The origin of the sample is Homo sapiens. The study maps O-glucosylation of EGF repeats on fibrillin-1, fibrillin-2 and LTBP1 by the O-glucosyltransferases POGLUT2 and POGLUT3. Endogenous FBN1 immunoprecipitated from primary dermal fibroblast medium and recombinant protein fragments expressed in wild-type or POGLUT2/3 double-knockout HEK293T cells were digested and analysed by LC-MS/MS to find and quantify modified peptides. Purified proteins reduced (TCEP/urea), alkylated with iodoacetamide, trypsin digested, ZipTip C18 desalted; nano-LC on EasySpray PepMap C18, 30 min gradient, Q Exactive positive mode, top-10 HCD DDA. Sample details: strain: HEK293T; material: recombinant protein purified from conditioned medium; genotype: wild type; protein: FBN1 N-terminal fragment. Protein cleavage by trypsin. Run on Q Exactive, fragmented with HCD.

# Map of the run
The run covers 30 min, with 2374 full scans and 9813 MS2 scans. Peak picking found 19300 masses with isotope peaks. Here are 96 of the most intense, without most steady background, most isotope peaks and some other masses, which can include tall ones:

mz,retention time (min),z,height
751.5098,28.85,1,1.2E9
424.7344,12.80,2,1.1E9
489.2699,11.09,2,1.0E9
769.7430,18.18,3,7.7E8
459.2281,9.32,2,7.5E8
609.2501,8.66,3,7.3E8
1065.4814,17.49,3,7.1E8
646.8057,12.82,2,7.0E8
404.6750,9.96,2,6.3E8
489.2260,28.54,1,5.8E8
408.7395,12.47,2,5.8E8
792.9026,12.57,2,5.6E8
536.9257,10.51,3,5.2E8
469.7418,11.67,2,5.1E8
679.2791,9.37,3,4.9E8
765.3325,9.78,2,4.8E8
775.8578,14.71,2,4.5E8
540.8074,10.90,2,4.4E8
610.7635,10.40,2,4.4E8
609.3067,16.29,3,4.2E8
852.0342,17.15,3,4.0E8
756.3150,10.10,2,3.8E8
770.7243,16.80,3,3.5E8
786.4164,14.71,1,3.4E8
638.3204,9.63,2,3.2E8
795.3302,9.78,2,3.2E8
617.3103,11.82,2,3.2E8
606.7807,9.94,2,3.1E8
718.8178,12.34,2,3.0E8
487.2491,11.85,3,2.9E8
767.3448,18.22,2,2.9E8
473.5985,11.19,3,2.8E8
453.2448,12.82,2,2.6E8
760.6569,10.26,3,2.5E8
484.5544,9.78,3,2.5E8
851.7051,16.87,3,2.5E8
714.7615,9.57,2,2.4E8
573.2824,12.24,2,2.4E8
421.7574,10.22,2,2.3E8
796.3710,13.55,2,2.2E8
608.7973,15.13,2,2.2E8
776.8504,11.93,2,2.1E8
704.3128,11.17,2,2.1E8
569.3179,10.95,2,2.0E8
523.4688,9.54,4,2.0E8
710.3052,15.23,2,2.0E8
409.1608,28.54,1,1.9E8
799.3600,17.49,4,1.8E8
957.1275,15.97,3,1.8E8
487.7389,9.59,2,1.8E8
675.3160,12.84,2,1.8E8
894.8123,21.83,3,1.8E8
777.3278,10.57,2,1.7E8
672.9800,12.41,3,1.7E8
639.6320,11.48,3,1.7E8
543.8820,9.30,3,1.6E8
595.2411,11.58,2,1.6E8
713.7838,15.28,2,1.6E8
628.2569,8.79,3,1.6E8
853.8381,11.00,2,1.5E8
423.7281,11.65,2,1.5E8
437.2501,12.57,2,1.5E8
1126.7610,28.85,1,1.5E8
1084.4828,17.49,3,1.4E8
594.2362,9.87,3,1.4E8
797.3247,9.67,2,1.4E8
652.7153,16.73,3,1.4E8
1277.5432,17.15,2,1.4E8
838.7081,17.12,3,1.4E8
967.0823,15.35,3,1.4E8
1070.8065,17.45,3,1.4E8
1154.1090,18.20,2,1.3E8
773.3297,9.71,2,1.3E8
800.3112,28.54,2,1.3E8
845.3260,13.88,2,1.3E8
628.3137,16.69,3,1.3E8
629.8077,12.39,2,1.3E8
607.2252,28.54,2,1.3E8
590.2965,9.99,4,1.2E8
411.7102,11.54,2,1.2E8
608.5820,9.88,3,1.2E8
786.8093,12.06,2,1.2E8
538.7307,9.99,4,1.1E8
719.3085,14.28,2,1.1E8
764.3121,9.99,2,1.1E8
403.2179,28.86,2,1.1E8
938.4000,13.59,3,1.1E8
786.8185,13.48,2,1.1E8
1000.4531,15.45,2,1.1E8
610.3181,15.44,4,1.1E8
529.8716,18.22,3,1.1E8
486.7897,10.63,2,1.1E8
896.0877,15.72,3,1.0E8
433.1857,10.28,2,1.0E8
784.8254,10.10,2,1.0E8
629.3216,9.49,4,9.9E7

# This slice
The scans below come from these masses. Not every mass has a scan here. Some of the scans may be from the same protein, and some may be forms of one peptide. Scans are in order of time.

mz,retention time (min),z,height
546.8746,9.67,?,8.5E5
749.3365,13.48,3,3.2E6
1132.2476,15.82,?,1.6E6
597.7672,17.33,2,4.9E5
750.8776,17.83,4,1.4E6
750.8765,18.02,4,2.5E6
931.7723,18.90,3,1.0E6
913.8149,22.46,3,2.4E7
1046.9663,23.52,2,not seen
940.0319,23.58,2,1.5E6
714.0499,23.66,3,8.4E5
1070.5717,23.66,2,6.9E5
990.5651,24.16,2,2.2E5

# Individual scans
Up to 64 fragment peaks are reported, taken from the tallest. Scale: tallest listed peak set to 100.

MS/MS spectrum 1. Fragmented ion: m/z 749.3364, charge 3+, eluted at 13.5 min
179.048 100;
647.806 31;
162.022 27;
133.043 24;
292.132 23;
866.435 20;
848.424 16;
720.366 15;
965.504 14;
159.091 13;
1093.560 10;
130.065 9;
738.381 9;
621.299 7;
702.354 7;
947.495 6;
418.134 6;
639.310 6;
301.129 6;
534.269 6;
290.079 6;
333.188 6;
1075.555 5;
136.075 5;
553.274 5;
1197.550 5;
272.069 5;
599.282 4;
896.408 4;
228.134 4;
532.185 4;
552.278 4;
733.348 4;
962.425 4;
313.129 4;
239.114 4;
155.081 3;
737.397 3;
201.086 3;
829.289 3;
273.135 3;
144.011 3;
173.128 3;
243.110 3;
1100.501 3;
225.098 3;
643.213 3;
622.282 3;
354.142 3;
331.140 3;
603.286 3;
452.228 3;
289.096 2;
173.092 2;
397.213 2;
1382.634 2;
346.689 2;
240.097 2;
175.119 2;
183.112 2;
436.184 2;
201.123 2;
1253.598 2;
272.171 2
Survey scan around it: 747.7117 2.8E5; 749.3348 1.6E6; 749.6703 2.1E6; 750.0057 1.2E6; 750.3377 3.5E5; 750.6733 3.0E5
Fragment assignments:
179.048  y1 +C[Carbamidomethyl]
292.132  y2 +L
436.184  y4 +GS
201.086  b2 +EA
552.278  b5 +ITH
639.310  b6 +S
738.381  b7 +V
866.435  b8 +Q
965.504  b9 +V
1093.560  b10 +Q
1253.598  b11 +C[Carbamidomethyl]
1382.634  b12 +E
397.213  b4-H2O
534.269  b5-H2O
621.299  b6-H2O
720.366  b7-H2O
848.424  b8-H2O
947.495  b9-H2O
1075.555  b10-H2O
173.092  a2
173.128  int(SL-CO)
183.112  int(SL-H2O)
201.123  int(SL)
225.098  int(HS)
228.134  int(VQ)
239.114  int(TH)
243.110  int(QN)
272.069  int(C[Carbamidomethyl]E-H2O)
273.135  int(NW-CO)
289.096  int(QC[Carbamidomethyl])
290.079  int(C[Carbamidomethyl]E)
301.129  int(NW)
313.129  int(WGS-H2O)
331.140  int(WGS)
452.228  int(HSVQ)
532.185  int(C[Carbamidomethyl]EQN)
133.043  immonium C(cam)
159.091  immonium W
Candidate: EAITHSVQVQC[Carbamidomethyl]EQNWGSLC[Carbamidomethyl] (high, 99%)
From: Stanniocalcin-2 (STC2, O76061)

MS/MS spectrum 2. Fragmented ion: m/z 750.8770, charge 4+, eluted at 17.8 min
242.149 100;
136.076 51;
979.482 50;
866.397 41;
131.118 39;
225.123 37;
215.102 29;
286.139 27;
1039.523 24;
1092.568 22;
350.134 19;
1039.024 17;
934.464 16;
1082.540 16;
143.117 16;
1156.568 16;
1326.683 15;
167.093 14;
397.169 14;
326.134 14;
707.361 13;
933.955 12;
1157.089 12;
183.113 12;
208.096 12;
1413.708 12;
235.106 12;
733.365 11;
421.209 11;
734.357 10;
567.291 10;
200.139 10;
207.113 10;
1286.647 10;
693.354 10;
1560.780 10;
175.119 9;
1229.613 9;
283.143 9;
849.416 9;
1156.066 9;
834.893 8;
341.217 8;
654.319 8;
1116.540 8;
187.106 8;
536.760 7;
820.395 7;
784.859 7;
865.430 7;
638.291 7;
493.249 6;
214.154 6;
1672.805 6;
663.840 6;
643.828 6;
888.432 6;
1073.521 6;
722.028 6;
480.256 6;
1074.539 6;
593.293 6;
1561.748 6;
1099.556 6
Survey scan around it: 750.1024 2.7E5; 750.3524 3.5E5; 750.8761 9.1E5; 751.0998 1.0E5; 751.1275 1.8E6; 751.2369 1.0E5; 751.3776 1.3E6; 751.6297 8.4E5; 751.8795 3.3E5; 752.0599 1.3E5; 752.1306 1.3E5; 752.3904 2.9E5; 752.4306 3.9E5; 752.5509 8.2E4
Fragment assignments:
175.119  y1 +R
480.256  y4 +FTG
567.291  y5 +S
654.319  y6 +S
866.397  y8 +DP
979.482  y9 +L
1092.568  y10 +L
1286.647  y11 +H[Carbamidomethyl]
643.828  y11(2+)
865.430  y15(2+)
933.955  y16(2+) +H
1039.024  y18(2+) +PI
1082.540  y19(2+) +S
722.028  y19(3+)
1156.066  y20(2+) +F
242.149  b2 +IQ
341.217  b3 +V
733.365  y7-H2O
225.123  b2-NH3
849.416  b15-NH3(2+)
214.154  a2
187.106  int(VD-CO)
207.113  int(AY-CO)
215.102  int(VD)
235.106  int(AY)
286.139  int(VDA)
350.134  int(DAY)
136.076  immonium Y
934.464  y16(2+) 13C
1039.523  y18(2+) 13C
1156.568  y20(2+) 13C
Candidate: IQVDAYFSPIHSQLDH[Carbamidomethyl]LLDPSSFTGR (medium, 75%)
From: Adenylosuccinate lyase (ADSL, P30566), if the peptide is right

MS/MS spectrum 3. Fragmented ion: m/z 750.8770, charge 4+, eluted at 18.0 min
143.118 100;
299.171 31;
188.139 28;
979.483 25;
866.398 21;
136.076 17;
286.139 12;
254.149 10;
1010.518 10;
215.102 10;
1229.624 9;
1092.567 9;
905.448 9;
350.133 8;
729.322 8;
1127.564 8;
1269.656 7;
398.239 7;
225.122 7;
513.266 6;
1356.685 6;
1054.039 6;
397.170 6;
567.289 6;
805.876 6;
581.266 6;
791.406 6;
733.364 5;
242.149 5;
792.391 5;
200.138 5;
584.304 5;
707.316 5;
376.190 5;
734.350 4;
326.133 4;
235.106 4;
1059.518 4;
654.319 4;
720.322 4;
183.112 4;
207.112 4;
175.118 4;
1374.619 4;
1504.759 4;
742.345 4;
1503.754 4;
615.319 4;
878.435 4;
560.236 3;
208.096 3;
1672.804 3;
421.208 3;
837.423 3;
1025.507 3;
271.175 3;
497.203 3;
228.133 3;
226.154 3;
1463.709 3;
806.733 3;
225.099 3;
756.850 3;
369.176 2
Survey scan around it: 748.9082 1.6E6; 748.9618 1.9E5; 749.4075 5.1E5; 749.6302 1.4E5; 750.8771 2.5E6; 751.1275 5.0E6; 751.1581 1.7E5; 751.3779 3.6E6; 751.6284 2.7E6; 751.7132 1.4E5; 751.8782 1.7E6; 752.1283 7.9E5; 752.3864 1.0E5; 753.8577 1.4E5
Fragment assignments:
175.118  y1 +R
567.289  y5
654.319  y6 +S
376.190  y7(2+) +P
866.398  y8 +D
979.483  y9 +L
1092.567  y10 +L
1229.624  y11 +H
615.319  y11(2+)
905.448  y16(2+)
1010.518  y18(2+) +PI
1054.039  y19(2+) +S
1127.564  y20(2+) +F
299.171  b2 +[Carbamidomethyl]-IQ
398.239  b3 +V
513.266  b4 +D
584.304  b5 +A
733.364  y7-H2O
734.350  y7-NH3
143.118  a1
271.175  a2
200.138  int(QV-CO)
207.112  int(AY-CO)
215.102  int(VD)
225.099  int(HS)
228.133  int(QV)
235.106  int(AY)
242.149  int(QL)
286.139  int(VDA)
350.133  int(DAY)
497.203  int(DAYF)
136.076  immonium Y
Candidate: [Carbamidomethyl]-IQVDAYFSPIHSQLDHLLDPSSFTGR (medium, 70%)
From: Adenylosuccinate lyase (ADSL, P30566), if the peptide is right

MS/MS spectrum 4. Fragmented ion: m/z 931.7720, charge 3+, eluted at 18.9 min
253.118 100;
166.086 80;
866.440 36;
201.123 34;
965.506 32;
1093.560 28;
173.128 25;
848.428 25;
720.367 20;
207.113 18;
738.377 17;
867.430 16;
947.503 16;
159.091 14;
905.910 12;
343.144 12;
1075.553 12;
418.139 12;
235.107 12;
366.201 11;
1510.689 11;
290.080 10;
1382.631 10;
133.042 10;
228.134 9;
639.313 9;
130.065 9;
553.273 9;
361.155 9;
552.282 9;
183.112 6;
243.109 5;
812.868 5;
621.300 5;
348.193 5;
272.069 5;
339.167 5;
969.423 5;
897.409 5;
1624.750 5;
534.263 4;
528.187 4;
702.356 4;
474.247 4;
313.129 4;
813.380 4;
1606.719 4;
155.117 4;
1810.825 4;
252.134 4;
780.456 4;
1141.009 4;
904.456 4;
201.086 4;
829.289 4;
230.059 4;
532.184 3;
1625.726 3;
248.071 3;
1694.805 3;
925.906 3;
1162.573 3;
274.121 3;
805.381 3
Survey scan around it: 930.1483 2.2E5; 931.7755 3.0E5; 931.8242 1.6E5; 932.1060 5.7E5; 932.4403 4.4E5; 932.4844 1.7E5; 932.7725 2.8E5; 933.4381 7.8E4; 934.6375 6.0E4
Relative to scan 1, this peptide measures about 547.31 Da heavier. The peaks in common include that scan's b2, b5, b6, b7, b8, b9, b10 and b12.
Fragment assignments:
166.086  y1 +F
253.118  y2 +S
366.201  y3 +L
201.086  b2 +EA
552.282  b5 +ITH
639.313  b6 +S
738.377  b7 +V
866.440  b8 +Q
965.506  b9 +V
1093.560  b10 +Q
1382.631  b12 +C[Carbamidomethyl]E
1510.689  b13 +Q
1624.750  b14 +N
812.868  b14(2+)
1810.825  b15 +W
905.910  b15(2+)
235.107  y2-H2O
348.193  y3-H2O
534.263  b5-H2O
621.300  b6-H2O
720.367  b7-H2O
848.428  b8-H2O
947.503  b9-H2O
474.247  b9-H2O(2+)
1075.553  b10-H2O
1606.719  b14-H2O
897.409  b15-NH3(2+)
925.906  b16-NH3(2+)
969.423  b17-NH3(2+)
173.128  int(SL-CO)
183.112  int(SL-H2O)
201.123  int(SL)
228.134  int(VQ)
230.059  int(C[Carbamidomethyl]S-H2O)
243.109  int(QN)
248.071  int(C[Carbamidomethyl]S)
272.069  int(C[Carbamidomethyl]E-H2O)
274.121  int(LC[Carbamidomethyl])
290.080  int(C[Carbamidomethyl]E)
343.144  int(SLC[Carbamidomethyl]-H2O)
361.155  int(SLC[Carbamidomethyl])
418.139  int(QC[Carbamidomethyl]E)
532.184  int(C[Carbamidomethyl]EQN)
133.042  immonium C(cam)
159.091  immonium W
Candidate: EAITHSVQVQC[Carbamidomethyl]EQNWGSLC[Carbamidomethyl]SILSF (high, 99%)
From: Stanniocalcin-2 (STC2, O76061)

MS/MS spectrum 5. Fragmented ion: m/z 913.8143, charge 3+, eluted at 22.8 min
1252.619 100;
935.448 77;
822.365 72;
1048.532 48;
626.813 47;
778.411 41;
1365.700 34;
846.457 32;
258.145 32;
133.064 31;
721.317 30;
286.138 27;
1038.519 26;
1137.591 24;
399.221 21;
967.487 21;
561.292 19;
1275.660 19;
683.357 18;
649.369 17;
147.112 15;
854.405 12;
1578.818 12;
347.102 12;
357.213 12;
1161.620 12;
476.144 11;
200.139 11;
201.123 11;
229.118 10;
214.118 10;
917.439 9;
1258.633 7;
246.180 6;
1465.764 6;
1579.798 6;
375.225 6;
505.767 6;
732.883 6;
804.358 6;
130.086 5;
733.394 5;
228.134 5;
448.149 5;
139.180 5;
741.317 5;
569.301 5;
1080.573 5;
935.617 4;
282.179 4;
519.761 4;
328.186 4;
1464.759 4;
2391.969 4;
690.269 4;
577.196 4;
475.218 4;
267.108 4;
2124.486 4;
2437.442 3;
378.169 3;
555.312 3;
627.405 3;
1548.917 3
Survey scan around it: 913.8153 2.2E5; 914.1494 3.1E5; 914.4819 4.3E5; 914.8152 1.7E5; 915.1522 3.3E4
Fragment assignments:
147.112  y1 +K
246.180  y2 +V
375.225  y3 +E
561.292  y5 +GE
721.317  y6 +C[Carbamidomethyl]
822.365  y7 +T
935.448  y8 +L
1048.532  y9 +L
1161.620  y10 +L
1275.660  y11 +N
286.138  b2 +[Carbamidomethyl]-DL
399.221  b3 +L
649.369  b5 +LH
778.411  b6 +E
1038.519  b8 +PY
519.761  b8(2+)
1137.591  b9 +V
569.301  b9(2+)
1252.619  b10 +D
626.813  b10(2+)
1365.700  b11 +L
683.357  b11(2+)
1464.759  b12 +V
732.883  b12(2+)
1578.818  b13 +N
846.457  b14(2+) +L
130.086  y1-NH3
357.213  y3-H2O
804.358  y7-H2O
917.439  y8-H2O
1258.633  y11-NH3
258.145  a2
200.139  int(NL-CO)
201.123  int(DL-CO)
214.118  int(VN)
228.134  int(NL)
229.118  int(DL)
267.108  int(HE)
328.186  int(VDL)
347.102  int(C[Carbamidomethyl]GE)
448.149  int(TC[Carbamidomethyl]GE)
475.218  int(PYVD)
476.144  int(C[Carbamidomethyl]GEE)
1465.764  b12 13C
Candidate: [Carbamidomethyl]-DLLLHEPYVDLVNLLLTC[Carbamidomethyl]GEEVK (very low, 30%); alternatively D[Carbamidomethyl]LLLHEPYVDLVNLLLTC[Carbamidomethyl]GEEVK (very low, 25%)
From: Stanniocalcin-2 (STC2, O76061), if the peptide is right

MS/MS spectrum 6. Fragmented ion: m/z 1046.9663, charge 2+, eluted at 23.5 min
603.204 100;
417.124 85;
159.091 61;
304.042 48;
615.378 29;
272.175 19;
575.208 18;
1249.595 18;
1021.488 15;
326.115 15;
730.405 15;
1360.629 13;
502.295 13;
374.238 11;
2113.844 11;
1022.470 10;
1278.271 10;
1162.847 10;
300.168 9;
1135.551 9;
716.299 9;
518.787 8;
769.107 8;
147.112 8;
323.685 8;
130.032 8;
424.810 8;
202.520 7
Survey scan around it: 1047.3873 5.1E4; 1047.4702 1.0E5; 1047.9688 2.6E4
Fragment assignments:
147.112  y1 +K
374.238  y3 +NL
502.295  y4 +Q
615.378  y5 +L
730.405  y6 +D
1021.488  y8 +C[Carbamidomethyl]M
1249.595  y10 +DL
304.042  b2 +C[Pyro-carbamidomethyl]C[Carbamidomethyl]
417.124  b3 +L
603.204  b4 +W
1360.629  y11-NH3
575.208  a4
272.175  int(LW-CO)
300.168  int(LW)
159.091  immonium W
Candidate: C[Pyro-carbamidomethyl]C[Carbamidomethyl]LWIQDLC[Carbamidomethyl]MDLQNLK (fairly high, 90%)
From: Adenylosuccinate lyase (ADSL, P30566)

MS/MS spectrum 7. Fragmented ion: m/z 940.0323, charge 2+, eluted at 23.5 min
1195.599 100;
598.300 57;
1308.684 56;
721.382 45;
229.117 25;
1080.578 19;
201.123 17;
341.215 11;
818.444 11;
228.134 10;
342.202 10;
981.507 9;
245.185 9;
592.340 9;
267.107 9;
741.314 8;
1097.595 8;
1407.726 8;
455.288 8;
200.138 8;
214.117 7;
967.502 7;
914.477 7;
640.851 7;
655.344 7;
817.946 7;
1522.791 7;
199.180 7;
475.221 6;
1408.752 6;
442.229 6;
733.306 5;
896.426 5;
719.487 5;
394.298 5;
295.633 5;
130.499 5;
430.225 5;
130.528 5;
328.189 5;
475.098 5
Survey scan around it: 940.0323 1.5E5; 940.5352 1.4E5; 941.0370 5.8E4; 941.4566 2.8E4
Fragment assignments:
245.185  y2 +LL
229.117  b2 +DL
342.202  b3 +L
455.288  b4 +L
592.340  b5 +H
721.382  b6 +E
818.444  b7 +P
981.507  b8 +Y
1080.578  b9 +V
1195.599  b10 +D
598.300  b10(2+)
1308.684  b11 +L
1407.726  b12 +V
817.946  b14(2+) +NL
201.123  a2
200.138  int(NL-CO)
214.117  int(VN)
228.134  int(NL)
267.107  int(HE)
328.189  int(VDL)
341.215  int(NLL)
442.229  int(DLVN)
475.221  int(PYVD)
Candidate: DLLLHEPYVDLVNLLL (high, 99%)
From: Stanniocalcin-2 (STC2, O76061)

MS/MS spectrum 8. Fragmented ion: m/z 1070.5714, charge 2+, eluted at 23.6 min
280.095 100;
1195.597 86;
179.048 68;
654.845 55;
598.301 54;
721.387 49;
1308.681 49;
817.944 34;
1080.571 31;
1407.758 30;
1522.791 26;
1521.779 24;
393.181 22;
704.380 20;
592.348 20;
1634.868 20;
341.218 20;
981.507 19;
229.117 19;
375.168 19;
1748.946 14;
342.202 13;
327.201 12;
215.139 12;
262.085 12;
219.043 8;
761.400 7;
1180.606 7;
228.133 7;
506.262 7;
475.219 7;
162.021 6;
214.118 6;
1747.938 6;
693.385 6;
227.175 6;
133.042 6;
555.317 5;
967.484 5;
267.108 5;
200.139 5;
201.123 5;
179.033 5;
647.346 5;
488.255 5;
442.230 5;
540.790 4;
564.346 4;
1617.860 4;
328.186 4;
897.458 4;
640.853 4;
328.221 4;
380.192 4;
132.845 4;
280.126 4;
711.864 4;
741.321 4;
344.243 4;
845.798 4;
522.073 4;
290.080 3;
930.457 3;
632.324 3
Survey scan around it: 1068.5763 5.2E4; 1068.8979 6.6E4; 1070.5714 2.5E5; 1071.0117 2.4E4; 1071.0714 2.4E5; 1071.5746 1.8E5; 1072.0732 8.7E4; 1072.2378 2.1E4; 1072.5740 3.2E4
Compared with scan 7, this peptide measures about 261.08 Da heavier. Shared peaks include scan 7's b5, b6, b8, b9, b10, b10(2+), b11 and b14(2+). Shifted by that mass: that scan's y2 to 506.262 (y4 here).
Fragment assignments:
179.048  y1 +C[Carbamidomethyl]
280.095  y2 +T
393.181  y3 +L
506.262  y4 +L
229.117  b2 +DL
342.202  b3 +L
592.348  b5 +LH
721.387  b6 +E
981.507  b8 +PY
1080.571  b9 +V
540.790  b9(2+)
1195.597  b10 +D
598.301  b10(2+)
1308.681  b11 +L
654.845  b11(2+)
1407.758  b12 +V
704.380  b12(2+)
1521.779  b13 +N
761.400  b13(2+)
1634.868  b14 +L
817.944  b14(2+)
1747.938  b15 +L
262.085  y2-H2O
375.168  y3-H2O
488.255  y4-H2O
1617.860  b14-NH3
201.123  a2
564.346  a5
200.139  int(NL-CO)
214.118  int(VN)
215.139  int(LT)
227.175  int(LL)
228.133  int(NL)
267.108  int(HE)
327.201  int(LVN)
328.186  int(VDL)
328.221  int(LLT)
341.218  int(NLL)
380.192  int(LHE)
442.230  int(DLVN)
475.219  int(PYVD)
133.042  immonium C(cam)
1522.791  b13 13C
Candidate: DLLLHEPYVDLVNLLLTC[Carbamidomethyl] (high, 99%)
From: Stanniocalcin-2 (STC2, O76061)

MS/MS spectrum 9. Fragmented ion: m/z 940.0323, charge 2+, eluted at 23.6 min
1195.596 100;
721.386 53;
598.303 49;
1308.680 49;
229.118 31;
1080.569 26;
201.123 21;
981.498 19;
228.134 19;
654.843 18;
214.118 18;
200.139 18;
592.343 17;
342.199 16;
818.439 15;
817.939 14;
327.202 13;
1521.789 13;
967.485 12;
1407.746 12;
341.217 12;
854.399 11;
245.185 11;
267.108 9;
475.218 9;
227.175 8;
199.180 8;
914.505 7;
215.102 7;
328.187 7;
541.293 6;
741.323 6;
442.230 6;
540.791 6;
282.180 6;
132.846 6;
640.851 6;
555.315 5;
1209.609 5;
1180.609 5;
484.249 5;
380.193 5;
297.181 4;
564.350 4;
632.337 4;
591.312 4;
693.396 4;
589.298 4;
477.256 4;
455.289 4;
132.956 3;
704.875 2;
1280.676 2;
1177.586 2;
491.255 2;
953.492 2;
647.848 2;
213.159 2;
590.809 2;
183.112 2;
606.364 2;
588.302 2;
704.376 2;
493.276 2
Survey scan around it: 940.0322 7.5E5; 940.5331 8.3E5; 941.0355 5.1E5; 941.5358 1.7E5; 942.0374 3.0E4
Same precursor as scan 7 and at about the same time. The peaks in common include scan 7's b8, b9, b10, b10(2+), b11, b12, b14(2+) and y2.
Fragment assignments:
245.185  y2 +LL
229.118  b2 +DL
342.199  b3 +L
455.289  b4 +L
592.343  b5 +H
721.386  b6 +E
818.439  b7 +P
981.498  b8 +Y
491.255  b8(2+)
1080.569  b9 +V
540.791  b9(2+)
1195.596  b10 +D
598.303  b10(2+)
1308.680  b11 +L
654.843  b11(2+)
1407.746  b12 +V
704.376  b12(2+)
1521.789  b13 +N
817.939  b14(2+) +L
227.175  y2-H2O
1177.586  b10-H2O
589.298  b10-H2O(2+)
201.123  a2
564.350  a5
693.396  a6
200.139  int(NL-CO)
213.159  int(LV)
214.118  int(VN)
215.102  int(VD)
228.134  int(NL)
267.108  int(HE)
327.202  int(LVN)
328.187  int(VDL)
341.217  int(NLL)
380.193  int(LHE)
442.230  int(DLVN)
475.218  int(PYVD)
493.276  int(LLHE)
588.302  int(PYVDL)
541.293  b9(2+) 13C
704.875  b12(2+) 13C
Candidate: DLLLHEPYVDLVNLLL (high, 99%)
From: Stanniocalcin-2 (STC2, O76061)

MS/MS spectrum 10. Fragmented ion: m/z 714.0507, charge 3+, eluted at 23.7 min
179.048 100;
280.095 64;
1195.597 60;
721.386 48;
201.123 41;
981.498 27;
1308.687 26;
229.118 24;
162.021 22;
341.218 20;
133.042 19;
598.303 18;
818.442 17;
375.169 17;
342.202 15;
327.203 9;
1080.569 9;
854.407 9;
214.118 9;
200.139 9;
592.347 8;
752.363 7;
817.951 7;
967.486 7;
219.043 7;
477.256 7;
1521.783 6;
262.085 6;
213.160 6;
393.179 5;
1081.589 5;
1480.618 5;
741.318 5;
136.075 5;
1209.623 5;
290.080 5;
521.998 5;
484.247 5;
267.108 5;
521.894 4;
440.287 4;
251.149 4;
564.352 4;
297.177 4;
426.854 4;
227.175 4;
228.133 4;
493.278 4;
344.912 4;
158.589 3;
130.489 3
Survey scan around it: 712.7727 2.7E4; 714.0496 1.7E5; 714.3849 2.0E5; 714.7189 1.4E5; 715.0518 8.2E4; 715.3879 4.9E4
Same neutral mass as scan 8, at another charge and at about the same time. Recurring here: that scan's b9, b10, b10(2+), b11, b13, y1, y2 and y3.
Fragment assignments:
179.048  y1 +C[Carbamidomethyl]
280.095  y2 +T
393.179  y3 +L
229.118  b2 +DL
342.202  b3 +L
592.347  b5 +LH
721.386  b6 +E
818.442  b7 +P
981.498  b8 +Y
1080.569  b9 +V
1195.597  b10 +D
598.303  b10(2+)
1308.687  b11 +L
1521.783  b13 +VN
262.085  y2-H2O
375.169  y3-H2O
201.123  a2
564.352  a5
200.139  int(NL-CO)
213.160  int(LV)
214.118  int(VN)
227.175  int(LL)
228.133  int(NL)
251.149  int(LH)
267.108  int(HE)
327.203  int(LVN)
341.218  int(NLL)
440.287  int(LVNL)
493.278  int(LLHE)
133.042  immonium C(cam)
136.075  immonium Y
Candidate: DLLLHEPYVDLVNLLLTC[Carbamidomethyl] (high, 99%)
From: Stanniocalcin-2 (STC2, O76061)

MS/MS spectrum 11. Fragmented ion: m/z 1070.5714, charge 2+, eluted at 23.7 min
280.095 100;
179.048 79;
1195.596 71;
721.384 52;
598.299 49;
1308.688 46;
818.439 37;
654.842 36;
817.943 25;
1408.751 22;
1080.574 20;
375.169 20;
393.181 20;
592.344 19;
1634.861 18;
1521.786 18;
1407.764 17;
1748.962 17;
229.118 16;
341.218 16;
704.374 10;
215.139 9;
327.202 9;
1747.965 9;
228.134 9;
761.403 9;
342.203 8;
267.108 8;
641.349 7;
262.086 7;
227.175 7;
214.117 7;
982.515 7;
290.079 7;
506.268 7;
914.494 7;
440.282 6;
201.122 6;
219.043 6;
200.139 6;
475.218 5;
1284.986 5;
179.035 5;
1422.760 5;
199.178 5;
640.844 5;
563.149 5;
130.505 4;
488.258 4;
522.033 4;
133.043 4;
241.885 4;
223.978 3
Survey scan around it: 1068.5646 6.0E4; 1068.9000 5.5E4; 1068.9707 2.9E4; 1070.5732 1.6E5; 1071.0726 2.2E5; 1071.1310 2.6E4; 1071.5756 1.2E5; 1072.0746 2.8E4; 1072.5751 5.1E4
Same precursor as scan 8 and at about the same time. The peaks in common include scan 8's b13(2+), b14, b14(2+), b15, y1, y2, y3 and y4.
Fragment assignments:
179.048  y1 +C[Carbamidomethyl]
280.095  y2 +T
393.181  y3 +L
506.268  y4 +L
229.118  b2 +DL
342.203  b3 +L
592.344  b5 +LH
721.384  b6 +E
818.439  b7 +P
1080.574  b9 +YV
1195.596  b10 +D
598.299  b10(2+)
1308.688  b11 +L
654.842  b11(2+)
1407.764  b12 +V
704.374  b12(2+)
1521.786  b13 +N
761.403  b13(2+)
1634.861  b14 +L
817.943  b14(2+)
1747.965  b15 +L
262.086  y2-H2O
375.169  y3-H2O
488.258  y4-H2O
201.122  a2
199.178  int(LL-CO)
200.139  int(NL-CO)
214.117  int(VN)
215.139  int(LT)
227.175  int(LL)
228.134  int(NL)
267.108  int(HE)
327.202  int(LVN)
341.218  int(NLL)
475.218  int(PYVD)
133.043  immonium C(cam)
1748.962  b15 13C
Candidate: DLLLHEPYVDLVNLLLTC[Carbamidomethyl] (high, 99%)
From: Stanniocalcin-2 (STC2, O76061)

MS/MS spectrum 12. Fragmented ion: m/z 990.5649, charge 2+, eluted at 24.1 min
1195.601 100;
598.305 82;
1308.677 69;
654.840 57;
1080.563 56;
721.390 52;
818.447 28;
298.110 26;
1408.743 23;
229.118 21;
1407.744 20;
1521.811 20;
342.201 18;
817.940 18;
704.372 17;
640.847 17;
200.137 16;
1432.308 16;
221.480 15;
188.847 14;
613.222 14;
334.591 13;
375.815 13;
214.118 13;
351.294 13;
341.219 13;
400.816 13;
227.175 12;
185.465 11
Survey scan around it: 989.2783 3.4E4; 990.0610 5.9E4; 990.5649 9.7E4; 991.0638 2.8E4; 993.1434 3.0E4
Against scan 7, the neutral mass is about 101.07 Da heavier. Shared peaks include that scan's b6, b7, b9, b10, b10(2+), b11, b12 and b14(2+).
Fragment assignments:
229.118  b2 +DL
342.201  b3 +L
721.390  b6 +LHE
818.447  b7 +P
1080.563  b9 +YV
1195.601  b10 +D
598.305  b10(2+)
1308.677  b11 +L
654.840  b11(2+)
1407.744  b12 +V
704.372  b12(2+)
1521.811  b13 +N
817.940  b14(2+) +L
214.118  int(VN)
227.175  int(LL)
341.219  int(NLL)
1408.743  b12 13C
Candidate: DLLLHEPYVDLVNLLLT (fairly high, 90%)
From: Stanniocalcin-2 (STC2, O76061)

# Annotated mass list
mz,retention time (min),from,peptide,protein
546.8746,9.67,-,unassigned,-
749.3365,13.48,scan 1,EAITHSVQVQC[Carbamidomethyl]EQNWGSLC[Carbamidomethyl],STC2
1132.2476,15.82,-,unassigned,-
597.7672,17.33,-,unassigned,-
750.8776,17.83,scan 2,IQVDAYFSPIHSQLDH[Carbamidomethyl]LLDPSSFTGR (uncertain),"ADSL, if the peptide is right"
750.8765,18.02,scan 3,[Carbamidomethyl]-IQVDAYFSPIHSQLDHLLDPSSFTGR (uncertain),"ADSL, if the peptide is right"
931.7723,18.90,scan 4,EAITHSVQVQC[Carbamidomethyl]EQNWGSLC[Carbamidomethyl]SILSF,STC2
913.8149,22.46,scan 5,[Carbamidomethyl]-DLLLHEPYVDLVNLLLTC[Carbamidomethyl]GEEVK (only a guess),"STC2, if the peptide is right"
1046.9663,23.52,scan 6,C[Pyro-carbamidomethyl]C[Carbamidomethyl]LWIQDLC[Carbamidomethyl]MDLQNLK,ADSL
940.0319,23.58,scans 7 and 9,DLLLHEPYVDLVNLLL,STC2
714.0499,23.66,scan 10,DLLLHEPYVDLVNLLLTC[Carbamidomethyl],STC2
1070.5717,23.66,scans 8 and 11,DLLLHEPYVDLVNLLLTC[Carbamidomethyl],STC2
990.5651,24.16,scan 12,DLLLHEPYVDLVNLLLT,STC2

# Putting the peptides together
- Scans 1, 4, 7, 8, 9, 10, 11 and 12: 5 peptides of Stanniocalcin-2 (STC2, O76061). These scans cover residues 164-181 and 187-210 of its 302 residues. Scan 5 may belong here too.